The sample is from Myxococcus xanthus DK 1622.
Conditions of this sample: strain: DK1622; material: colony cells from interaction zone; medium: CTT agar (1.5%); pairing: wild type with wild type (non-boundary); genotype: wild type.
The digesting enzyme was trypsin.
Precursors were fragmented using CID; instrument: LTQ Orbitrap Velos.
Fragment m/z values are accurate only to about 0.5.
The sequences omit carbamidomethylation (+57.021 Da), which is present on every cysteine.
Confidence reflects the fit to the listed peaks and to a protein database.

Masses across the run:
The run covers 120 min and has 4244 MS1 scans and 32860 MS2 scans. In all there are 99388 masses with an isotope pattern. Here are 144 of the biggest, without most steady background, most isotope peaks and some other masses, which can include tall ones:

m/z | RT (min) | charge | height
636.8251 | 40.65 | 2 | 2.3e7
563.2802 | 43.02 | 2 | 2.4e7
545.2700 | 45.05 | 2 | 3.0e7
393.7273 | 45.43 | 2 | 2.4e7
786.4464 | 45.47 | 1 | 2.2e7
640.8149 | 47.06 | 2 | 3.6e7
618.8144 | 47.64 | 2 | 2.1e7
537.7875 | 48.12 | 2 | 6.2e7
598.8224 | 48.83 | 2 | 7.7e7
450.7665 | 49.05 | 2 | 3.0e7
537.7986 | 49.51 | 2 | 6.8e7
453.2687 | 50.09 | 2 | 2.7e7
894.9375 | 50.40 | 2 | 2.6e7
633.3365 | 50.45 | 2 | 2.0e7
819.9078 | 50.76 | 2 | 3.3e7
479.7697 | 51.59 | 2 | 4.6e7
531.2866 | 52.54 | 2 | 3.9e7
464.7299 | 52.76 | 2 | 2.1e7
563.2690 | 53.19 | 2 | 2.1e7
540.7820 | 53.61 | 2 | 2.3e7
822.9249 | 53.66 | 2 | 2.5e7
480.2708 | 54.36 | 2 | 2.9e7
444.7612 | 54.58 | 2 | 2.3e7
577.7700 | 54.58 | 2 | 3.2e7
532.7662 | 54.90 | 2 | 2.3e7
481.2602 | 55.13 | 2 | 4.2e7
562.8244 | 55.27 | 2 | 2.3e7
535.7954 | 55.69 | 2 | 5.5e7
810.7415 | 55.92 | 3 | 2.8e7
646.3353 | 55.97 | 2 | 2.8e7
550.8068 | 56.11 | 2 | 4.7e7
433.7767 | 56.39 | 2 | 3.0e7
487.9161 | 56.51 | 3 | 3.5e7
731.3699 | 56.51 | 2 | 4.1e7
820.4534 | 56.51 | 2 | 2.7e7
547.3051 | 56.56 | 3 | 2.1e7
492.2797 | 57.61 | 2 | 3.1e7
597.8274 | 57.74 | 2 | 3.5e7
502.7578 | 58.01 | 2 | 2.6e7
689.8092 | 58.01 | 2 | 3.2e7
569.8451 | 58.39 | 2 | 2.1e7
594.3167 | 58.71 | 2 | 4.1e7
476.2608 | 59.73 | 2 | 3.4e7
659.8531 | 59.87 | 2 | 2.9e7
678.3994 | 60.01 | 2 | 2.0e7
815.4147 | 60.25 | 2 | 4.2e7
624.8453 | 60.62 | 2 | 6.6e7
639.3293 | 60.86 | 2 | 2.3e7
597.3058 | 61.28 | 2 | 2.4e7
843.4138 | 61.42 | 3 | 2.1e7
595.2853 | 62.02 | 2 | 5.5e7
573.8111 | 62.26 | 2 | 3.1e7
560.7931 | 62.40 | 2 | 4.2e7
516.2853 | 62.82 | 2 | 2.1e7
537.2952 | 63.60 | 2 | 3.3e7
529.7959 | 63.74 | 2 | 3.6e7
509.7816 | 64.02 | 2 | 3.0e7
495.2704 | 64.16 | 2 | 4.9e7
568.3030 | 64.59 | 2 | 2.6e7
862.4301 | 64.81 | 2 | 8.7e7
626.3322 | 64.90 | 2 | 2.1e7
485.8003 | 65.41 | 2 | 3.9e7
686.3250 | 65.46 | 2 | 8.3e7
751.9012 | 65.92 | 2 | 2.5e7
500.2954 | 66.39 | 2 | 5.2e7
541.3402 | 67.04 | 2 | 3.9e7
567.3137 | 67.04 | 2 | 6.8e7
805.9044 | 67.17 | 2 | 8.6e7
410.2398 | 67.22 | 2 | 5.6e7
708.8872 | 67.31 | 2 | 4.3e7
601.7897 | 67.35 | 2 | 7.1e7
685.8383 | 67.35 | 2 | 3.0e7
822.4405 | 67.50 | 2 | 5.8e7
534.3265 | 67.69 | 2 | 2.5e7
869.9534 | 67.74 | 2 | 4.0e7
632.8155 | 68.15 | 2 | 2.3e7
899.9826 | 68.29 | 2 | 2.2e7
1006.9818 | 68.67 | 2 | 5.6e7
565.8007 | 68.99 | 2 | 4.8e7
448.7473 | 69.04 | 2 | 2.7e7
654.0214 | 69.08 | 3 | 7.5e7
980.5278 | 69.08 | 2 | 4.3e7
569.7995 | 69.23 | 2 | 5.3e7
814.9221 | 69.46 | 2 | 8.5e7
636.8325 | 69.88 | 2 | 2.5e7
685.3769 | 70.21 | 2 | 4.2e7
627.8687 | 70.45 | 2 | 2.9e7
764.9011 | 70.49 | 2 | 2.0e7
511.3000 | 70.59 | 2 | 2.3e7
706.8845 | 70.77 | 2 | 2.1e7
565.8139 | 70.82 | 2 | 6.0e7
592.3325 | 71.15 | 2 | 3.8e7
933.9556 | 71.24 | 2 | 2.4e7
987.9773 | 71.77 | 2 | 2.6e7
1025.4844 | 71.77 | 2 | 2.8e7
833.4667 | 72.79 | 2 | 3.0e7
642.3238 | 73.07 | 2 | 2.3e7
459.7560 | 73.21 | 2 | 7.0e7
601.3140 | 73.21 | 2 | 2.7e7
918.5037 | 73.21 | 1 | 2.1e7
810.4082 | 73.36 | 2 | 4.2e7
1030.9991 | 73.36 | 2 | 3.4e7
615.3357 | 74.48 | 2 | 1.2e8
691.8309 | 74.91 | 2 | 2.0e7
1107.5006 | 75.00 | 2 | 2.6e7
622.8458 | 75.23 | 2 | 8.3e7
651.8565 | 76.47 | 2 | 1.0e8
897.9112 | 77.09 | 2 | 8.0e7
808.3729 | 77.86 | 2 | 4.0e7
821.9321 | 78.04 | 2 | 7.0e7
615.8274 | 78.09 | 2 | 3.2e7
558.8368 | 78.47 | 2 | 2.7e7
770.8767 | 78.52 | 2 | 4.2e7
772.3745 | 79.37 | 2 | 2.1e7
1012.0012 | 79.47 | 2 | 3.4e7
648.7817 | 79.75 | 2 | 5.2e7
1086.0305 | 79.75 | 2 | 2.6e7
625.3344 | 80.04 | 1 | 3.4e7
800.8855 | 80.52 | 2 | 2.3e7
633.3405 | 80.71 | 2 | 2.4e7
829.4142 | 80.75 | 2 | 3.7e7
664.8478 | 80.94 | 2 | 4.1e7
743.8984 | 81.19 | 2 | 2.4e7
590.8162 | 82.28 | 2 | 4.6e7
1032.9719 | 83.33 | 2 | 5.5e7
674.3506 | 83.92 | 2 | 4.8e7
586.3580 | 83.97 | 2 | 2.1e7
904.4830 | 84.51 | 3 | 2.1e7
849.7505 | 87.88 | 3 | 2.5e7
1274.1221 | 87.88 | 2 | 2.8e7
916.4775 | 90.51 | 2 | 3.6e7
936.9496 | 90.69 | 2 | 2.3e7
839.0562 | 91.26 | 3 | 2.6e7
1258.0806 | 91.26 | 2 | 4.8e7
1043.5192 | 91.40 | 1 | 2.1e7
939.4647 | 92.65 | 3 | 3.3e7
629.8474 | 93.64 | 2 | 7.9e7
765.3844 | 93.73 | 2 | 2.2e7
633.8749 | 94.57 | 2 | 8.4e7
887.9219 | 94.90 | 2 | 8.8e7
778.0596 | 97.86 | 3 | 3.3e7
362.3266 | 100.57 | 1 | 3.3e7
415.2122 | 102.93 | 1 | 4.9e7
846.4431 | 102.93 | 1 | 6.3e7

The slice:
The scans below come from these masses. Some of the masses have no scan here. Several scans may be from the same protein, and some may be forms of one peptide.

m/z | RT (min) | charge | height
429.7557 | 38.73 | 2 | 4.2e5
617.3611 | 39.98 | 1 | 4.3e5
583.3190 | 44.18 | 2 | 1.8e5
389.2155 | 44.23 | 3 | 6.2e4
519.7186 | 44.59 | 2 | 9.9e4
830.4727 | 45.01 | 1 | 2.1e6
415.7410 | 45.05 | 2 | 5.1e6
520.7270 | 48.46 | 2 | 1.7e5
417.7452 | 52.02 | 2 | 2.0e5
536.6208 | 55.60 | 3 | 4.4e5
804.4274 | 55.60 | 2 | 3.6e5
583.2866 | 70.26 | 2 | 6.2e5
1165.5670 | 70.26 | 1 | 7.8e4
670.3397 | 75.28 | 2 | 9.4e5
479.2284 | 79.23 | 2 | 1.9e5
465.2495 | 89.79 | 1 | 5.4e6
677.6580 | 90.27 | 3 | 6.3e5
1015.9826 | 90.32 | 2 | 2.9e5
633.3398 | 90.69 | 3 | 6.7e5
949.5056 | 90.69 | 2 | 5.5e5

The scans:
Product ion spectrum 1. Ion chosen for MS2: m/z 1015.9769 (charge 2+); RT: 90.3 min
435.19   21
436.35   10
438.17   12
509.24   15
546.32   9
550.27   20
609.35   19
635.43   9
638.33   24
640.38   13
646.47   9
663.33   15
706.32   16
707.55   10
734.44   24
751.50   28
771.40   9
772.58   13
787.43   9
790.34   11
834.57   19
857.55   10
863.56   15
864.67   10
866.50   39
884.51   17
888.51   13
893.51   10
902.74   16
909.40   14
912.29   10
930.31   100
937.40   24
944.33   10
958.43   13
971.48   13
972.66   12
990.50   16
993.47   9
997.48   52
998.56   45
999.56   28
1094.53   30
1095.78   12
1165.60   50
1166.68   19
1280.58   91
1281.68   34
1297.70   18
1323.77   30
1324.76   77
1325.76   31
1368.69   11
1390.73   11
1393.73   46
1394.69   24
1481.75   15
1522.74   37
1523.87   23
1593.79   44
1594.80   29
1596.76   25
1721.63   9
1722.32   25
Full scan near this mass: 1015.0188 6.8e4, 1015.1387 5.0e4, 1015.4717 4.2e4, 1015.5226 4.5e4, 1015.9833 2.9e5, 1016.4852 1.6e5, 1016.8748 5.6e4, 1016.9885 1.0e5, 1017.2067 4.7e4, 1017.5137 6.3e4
Candidates:
1. TAHQAEIDAACEAIDFIR [99%]
Protein: L-glutamate gamma-semialdehyde dehydrogenase (pruA, Q1CZZ5)
Labelled peaks:
435.19 y3
550.27 y4
663.33 y5
734.44 y6
863.56 y7
1094.53 y9
1165.60 y10
1280.58 y11
1393.73 y12
1522.74 y13
1593.79 y14
930.31 y16^2+
438.17 b4
509.24 b5
638.33 b6
751.50 b7
866.50 b8
937.40 b9
1297.70 b12
1368.69 b13
1481.75 b14
1596.76 b15
646.47 y5-NH3
990.50 b10-H2O
864.67 y7 iso1
1166.68 y10 iso1
1281.68 y11 iso1
1394.69 y12 iso1
1523.87 y13 iso1
1594.80 y14 iso1

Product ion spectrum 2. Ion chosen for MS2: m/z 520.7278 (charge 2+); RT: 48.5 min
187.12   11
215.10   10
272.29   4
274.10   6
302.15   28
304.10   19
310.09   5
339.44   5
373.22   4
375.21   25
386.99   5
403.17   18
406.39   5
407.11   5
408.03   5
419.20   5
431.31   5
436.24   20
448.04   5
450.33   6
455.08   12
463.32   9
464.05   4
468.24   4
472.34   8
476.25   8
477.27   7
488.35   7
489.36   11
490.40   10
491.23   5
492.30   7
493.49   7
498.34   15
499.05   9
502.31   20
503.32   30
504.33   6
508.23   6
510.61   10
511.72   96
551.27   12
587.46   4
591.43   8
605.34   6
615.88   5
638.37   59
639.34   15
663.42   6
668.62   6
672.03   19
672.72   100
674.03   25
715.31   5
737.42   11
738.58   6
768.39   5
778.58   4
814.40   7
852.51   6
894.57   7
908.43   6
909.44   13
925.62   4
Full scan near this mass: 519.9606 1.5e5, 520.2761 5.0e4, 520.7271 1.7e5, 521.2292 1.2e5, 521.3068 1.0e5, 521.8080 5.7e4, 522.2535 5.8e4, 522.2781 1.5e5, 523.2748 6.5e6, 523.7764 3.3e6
Candidates:
1. MGDVSDFRN [99%]
Protein: L-glutamate gamma-semialdehyde dehydrogenase (pruA, Q1CZZ5)
Labelled peaks:
436.24 y3
551.27 y4
638.37 y5
737.42 y6
852.51 y7
909.44 y8
304.10 b3
403.17 b4
605.34 b6
908.43 b8
419.20 y3-NH3
375.21 a4
511.72 precursor-H2O^2+
639.34 y5 iso1
738.58 y6 iso1

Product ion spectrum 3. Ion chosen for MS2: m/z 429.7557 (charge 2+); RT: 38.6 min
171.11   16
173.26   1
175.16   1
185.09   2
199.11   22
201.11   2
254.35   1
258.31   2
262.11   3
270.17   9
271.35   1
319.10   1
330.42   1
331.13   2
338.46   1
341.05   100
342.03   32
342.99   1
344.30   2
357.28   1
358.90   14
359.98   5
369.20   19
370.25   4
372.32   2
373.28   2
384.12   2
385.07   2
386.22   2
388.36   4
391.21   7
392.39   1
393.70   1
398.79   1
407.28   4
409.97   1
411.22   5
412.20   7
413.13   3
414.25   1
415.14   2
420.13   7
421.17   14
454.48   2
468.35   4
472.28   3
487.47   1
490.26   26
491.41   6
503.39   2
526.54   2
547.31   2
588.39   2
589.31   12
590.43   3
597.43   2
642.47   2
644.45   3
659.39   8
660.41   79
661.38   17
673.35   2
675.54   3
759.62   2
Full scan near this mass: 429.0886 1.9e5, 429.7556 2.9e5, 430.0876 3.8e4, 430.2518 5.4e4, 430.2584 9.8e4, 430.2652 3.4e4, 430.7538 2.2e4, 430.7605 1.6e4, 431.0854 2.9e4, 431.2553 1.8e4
Candidates:
1. VVAVVESR [99%]
Protein: Acetyl-CoA hydrolase/transferase family protein (MXAN_2285, Q1DA17)
Labelled peaks:
262.11 y2
391.21 y3
490.26 y4
589.31 y5
660.41 y6
199.11 b2
270.17 b3
369.20 b4
468.35 b5
472.28 y4-H2O
171.11 a2
370.25 b4 iso1
392.39 y3 iso1
491.41 y4 iso1
590.43 y5 iso1
661.38 y6 iso1

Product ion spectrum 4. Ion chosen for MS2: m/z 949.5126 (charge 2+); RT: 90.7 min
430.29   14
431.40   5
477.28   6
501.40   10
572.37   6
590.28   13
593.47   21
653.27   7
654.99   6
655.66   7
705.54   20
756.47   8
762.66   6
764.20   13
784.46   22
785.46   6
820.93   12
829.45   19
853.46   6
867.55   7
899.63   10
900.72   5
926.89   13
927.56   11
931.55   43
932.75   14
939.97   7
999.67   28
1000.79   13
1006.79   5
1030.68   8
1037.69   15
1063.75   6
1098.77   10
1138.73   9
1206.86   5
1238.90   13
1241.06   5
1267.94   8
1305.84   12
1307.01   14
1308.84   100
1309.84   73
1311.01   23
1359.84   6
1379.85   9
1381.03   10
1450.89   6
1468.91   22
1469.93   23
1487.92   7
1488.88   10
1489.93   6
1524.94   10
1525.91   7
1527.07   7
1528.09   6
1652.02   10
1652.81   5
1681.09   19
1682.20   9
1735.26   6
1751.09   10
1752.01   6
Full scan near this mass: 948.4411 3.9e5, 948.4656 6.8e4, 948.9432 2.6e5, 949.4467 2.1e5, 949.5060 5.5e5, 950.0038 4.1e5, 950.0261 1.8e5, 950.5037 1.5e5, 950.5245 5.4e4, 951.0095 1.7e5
Candidates:
1. EEIFAPLVGLHVYPDAK [99%]
Protein: L-glutamate gamma-semialdehyde dehydrogenase (pruA, Q1CZZ5)
Labelled peaks:
430.29 y4
593.47 y5
829.45 y7
999.67 y9
1098.77 y10
1308.84 y12
654.99 y12^2+
1379.85 y13
764.20 y14^2+
820.93 y15^2+
590.28 b5
899.63 b8
1206.86 b11
1305.84 b12
1468.91 b13
1681.09 b15
1751.09 y16-H2O
501.40 b4-H2O
572.37 b5-H2O
1450.89 b13-H2O
431.40 y4 iso1
900.72 b8 iso1
1000.79 y9 iso1
1309.84 y12 iso1
1381.03 y13 iso1
1469.93 b13 iso1
1682.20 b15 iso1

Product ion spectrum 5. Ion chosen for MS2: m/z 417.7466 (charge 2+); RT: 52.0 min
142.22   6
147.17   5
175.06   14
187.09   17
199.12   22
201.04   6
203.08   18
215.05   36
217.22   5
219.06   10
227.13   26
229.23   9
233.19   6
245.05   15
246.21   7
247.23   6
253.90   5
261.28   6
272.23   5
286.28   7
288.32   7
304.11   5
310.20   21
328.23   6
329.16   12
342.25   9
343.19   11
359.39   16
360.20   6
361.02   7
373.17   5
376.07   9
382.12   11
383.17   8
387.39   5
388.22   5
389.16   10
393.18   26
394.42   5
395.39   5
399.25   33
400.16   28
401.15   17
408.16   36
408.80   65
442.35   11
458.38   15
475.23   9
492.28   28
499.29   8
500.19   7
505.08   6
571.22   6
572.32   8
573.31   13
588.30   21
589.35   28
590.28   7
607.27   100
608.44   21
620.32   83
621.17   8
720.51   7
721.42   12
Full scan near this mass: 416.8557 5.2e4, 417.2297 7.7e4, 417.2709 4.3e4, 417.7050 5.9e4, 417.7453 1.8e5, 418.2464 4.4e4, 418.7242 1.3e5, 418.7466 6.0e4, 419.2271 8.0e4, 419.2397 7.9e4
Candidates:
1. LTGAVFAR [99%]
Protein: L-glutamate gamma-semialdehyde dehydrogenase (pruA, Q1CZZ5)
Labelled peaks:
175.06 y1
393.18 y3
492.28 y4
620.32 y6
721.42 y7
215.05 b2
272.23 b3
343.19 b4
442.35 b5
589.35 b6
475.23 y4-NH3
571.22 b6-H2O
187.09 a2
408.80 precursor-H2O^2+
590.28 b6 iso1
621.17 y6 iso1

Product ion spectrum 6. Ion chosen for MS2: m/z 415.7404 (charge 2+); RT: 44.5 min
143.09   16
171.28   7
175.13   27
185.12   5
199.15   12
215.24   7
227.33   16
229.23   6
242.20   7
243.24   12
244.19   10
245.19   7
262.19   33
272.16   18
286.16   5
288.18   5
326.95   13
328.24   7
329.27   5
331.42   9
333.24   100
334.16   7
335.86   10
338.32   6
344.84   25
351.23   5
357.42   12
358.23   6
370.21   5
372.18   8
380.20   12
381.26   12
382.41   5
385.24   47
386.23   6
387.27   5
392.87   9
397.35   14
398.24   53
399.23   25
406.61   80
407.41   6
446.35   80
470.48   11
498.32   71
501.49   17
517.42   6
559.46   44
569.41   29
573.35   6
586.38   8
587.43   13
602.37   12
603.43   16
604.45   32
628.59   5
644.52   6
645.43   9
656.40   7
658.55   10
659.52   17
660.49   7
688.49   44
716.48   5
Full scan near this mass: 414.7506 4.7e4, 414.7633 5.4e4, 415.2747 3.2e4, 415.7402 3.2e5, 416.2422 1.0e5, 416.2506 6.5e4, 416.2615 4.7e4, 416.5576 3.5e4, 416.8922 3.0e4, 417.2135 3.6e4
Candidates:
1. AAELLASR [99%]
Protein: L-glutamate gamma-semialdehyde dehydrogenase (pruA, Q1CZZ5)
Labelled peaks:
175.13 y1
262.19 y2
333.24 y3
446.35 y4
559.46 y5
688.49 y6
344.84 y6^2+
380.20 y7^2+
143.09 b2
272.16 b3
385.24 b4
498.32 b5
569.41 b6
656.40 b7
406.61 precursor-H2O^2+
386.23 b4 iso1

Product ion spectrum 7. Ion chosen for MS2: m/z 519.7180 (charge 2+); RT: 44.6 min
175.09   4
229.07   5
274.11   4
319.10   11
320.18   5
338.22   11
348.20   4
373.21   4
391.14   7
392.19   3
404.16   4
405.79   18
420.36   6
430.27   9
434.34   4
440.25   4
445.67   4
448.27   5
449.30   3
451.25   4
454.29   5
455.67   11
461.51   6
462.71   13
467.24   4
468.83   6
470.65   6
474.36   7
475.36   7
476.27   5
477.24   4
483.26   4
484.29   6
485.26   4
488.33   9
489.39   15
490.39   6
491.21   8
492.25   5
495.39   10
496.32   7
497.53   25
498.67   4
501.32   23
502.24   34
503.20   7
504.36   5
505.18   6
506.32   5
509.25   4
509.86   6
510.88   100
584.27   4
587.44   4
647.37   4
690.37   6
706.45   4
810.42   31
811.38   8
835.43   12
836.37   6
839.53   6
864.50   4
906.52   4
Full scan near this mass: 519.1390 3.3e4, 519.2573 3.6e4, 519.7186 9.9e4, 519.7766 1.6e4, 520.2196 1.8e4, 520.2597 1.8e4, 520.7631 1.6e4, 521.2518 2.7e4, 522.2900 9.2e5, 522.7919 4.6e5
Candidates:
1. GGNPEDMYR [99%]
Protein: Metallo-beta-lactamase family protein (MXAN_2490, Q1D9G4)
Labelled peaks:
175.09 y1
338.22 y2
584.27 y4
810.42 y6
405.79 y6^2+
462.71 y7^2+
229.07 b3
864.50 b8
451.25 y3-H2O
906.52 y7-H2O
510.88 precursor-H2O^2+
811.38 y6 iso1

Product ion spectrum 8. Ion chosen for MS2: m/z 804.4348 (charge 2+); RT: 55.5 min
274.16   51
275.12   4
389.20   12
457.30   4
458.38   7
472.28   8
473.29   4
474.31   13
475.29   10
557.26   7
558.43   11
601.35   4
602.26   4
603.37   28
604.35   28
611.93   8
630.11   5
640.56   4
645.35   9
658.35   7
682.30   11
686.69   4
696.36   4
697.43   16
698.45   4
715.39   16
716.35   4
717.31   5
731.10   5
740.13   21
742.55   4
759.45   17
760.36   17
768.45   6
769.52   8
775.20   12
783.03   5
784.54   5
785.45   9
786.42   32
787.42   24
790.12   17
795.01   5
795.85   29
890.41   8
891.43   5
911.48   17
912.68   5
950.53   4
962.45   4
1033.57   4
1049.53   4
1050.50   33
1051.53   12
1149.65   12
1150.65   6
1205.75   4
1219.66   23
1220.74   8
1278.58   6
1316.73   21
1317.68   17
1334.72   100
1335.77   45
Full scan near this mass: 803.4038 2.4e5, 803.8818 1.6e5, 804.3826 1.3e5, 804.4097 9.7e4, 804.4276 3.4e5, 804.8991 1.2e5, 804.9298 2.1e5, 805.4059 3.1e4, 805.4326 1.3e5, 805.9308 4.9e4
Candidates:
1. ELGGALRPVGPGDDVR [90%]
Protein: Metallo-beta-lactamase family protein (MXAN_2490, Q1D9G4)
Labelled peaks:
274.16 y2
389.20 y3
658.35 y6
715.39 y7
911.48 y9
740.13 y15^2+
697.43 b7
950.53 b10
1219.66 b13
1334.72 b14
1049.53 y10-H2O
1050.50 y10-NH3
1316.73 b14-H2O
698.45 b7 iso1
716.35 y7 iso1
1051.53 y10-NH3 iso1
1220.74 b13 iso1
1335.77 b14 iso1

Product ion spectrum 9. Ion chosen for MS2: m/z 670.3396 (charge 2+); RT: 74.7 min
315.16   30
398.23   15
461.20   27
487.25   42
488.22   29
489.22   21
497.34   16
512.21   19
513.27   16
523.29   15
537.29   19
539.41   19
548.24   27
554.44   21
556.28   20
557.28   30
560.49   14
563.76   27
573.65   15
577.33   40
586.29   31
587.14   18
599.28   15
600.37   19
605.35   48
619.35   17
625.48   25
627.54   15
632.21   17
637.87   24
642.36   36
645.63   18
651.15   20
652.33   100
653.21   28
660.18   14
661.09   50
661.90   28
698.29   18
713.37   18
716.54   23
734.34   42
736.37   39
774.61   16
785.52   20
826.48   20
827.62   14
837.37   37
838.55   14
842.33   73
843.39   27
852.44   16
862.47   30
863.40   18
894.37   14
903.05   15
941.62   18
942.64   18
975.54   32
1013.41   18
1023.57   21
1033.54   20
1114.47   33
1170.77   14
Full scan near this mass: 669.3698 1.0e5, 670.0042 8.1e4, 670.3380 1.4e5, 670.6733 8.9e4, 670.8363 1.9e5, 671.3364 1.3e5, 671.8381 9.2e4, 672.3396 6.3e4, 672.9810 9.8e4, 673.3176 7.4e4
Candidates: no reliable match

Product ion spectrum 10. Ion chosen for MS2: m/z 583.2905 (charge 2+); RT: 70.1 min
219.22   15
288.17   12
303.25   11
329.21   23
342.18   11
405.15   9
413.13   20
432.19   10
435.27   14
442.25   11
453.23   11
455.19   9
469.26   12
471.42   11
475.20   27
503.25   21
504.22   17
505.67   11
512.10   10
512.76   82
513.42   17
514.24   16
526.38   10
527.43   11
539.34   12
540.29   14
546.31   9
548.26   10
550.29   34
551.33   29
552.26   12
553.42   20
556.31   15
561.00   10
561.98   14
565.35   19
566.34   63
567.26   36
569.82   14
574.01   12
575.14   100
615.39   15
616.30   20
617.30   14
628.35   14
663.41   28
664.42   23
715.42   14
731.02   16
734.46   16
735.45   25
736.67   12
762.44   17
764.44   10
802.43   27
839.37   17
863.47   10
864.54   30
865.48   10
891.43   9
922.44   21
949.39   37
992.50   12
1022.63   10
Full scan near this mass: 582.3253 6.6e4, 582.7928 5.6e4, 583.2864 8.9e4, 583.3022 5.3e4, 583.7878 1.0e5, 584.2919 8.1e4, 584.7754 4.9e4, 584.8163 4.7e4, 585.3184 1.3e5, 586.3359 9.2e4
Against scan 1, the neutral mass is about 865.37 Da lighter. The peaks in common include that scan's y3, y4, y5, y6 and y7. Moved by the same mass: that scan's b12 to 432.19 (b4 here), b13 to 503.25 (b5 here), b14 to 616.30 (b6 here).
Candidates:
1. AACEAIDFIR [99%]
Protein: L-glutamate gamma-semialdehyde dehydrogenase (pruA, Q1CZZ5)
Labelled peaks:
288.17 y2
435.27 y3
550.29 y4
663.41 y5
734.46 y6
863.47 y7
303.25 b3
432.19 b4
503.25 b5
616.30 b6
575.14 precursor-NH3^2+

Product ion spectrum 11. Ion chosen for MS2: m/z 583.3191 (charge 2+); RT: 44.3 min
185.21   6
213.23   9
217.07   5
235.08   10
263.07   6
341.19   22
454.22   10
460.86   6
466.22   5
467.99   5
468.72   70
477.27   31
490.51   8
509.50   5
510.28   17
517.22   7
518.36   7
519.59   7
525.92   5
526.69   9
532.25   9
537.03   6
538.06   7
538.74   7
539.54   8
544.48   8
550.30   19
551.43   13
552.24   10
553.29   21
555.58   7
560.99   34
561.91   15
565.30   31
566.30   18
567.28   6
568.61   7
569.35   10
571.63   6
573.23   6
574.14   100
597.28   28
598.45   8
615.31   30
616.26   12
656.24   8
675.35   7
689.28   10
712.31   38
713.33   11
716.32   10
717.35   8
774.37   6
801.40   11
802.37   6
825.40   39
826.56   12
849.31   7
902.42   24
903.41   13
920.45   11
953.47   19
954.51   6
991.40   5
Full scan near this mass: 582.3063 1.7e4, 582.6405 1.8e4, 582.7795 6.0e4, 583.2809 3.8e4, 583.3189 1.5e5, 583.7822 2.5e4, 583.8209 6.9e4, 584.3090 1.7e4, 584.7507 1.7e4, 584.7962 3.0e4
Candidates:
1. LVQLDSPTHR [99%]
Protein: L-glutamate gamma-semialdehyde dehydrogenase (pruA, Q1CZZ5)
Labelled peaks:
510.28 y4
597.28 y5
712.31 y6
825.40 y7
953.47 y8
477.27 y8^2+
526.69 y9^2+
213.23 b2
341.19 b3
454.22 b4
569.35 b5
656.24 b6
991.40 b9
185.21 a2
574.14 precursor-H2O^2+
598.45 y5 iso1
713.33 y6 iso1
826.56 y7 iso1
954.51 y8 iso1

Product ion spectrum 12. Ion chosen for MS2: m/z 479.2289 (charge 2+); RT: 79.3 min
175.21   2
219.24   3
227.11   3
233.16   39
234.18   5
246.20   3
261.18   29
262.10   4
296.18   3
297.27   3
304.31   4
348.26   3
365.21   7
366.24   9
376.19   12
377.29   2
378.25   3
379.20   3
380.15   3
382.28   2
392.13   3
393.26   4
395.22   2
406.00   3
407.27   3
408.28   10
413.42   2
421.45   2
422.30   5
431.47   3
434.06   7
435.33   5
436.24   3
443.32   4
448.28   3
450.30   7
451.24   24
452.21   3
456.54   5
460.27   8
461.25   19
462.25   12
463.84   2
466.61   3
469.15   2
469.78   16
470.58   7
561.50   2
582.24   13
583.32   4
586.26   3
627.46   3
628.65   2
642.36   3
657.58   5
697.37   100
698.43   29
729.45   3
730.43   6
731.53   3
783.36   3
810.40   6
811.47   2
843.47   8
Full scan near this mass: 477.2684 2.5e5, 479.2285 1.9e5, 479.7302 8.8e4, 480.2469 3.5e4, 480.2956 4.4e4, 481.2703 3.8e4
Candidates:
1. FLDMFER [99%]
Protein: Acetyl-CoA hydrolase/transferase family protein (MXAN_2285, Q1DA17)
Labelled peaks:
175.21 y1
304.31 y2
451.24 y3
582.24 y4
697.37 y5
810.40 y6
261.18 b2
376.19 b3
783.36 b6
233.16 a2
348.26 a3
377.29 b3 iso1
452.21 y3 iso1
583.32 y4 iso1
698.43 y5 iso1
811.47 y6 iso1

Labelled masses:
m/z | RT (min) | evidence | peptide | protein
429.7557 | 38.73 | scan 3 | VVAVVESR | Acetyl-CoA hydrolase/transferase family protein (Q1DA17)
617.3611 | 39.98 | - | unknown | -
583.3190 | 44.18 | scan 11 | LVQLDSPTHR | pruA
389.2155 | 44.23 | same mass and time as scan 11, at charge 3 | LVQLDSPTHR | pruA
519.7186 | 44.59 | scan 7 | GGNPEDMYR | Metallo-beta-lactamase family protein (Q1D9G4)
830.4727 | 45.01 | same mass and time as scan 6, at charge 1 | AAELLASR | pruA
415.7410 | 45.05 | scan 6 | AAELLASR | pruA
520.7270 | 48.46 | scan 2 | MGDVSDFRN | pruA
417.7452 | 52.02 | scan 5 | LTGAVFAR | pruA
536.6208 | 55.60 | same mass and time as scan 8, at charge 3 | ELGGALRPVGPGDDVR | Metallo-beta-lactamase family protein (Q1D9G4)
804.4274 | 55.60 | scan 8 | ELGGALRPVGPGDDVR | Metallo-beta-lactamase family protein (Q1D9G4)
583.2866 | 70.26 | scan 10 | AACEAIDFIR | pruA
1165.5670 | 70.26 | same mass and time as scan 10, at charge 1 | AACEAIDFIR | pruA
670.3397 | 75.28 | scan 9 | unknown | -
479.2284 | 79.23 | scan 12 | FLDMFER | Acetyl-CoA hydrolase/transferase family protein (Q1DA17)
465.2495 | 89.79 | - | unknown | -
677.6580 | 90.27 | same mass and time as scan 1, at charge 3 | TAHQAEIDAACEAIDFIR | pruA
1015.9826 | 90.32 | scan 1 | TAHQAEIDAACEAIDFIR | pruA
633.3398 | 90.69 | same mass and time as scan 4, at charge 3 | EEIFAPLVGLHVYPDAK | pruA
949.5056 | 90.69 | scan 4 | EEIFAPLVGLHVYPDAK | pruA

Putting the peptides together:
- Scans 1, 2, 4, 5, 6, 10 and 11: 7 peptides of L-glutamate gamma-semialdehyde dehydrogenase (pruA, Q1CZZ5). These scans cover residues 110-117, 133-150, 358-366, 413-422, 426-442 and 458-465 of its 551 residues.
- Scans 3 and 12: 2 peptides of Acetyl-CoA hydrolase/transferase family protein (MXAN_2285, Q1DA17). These scans cover residues 216-223 and 327-333 of its 509 residues.
- Scans 7 and 8: 2 peptides of Metallo-beta-lactamase family protein (MXAN_2490, Q1D9G4). These scans cover residues 94-109 and 154-162 of its 218 residues.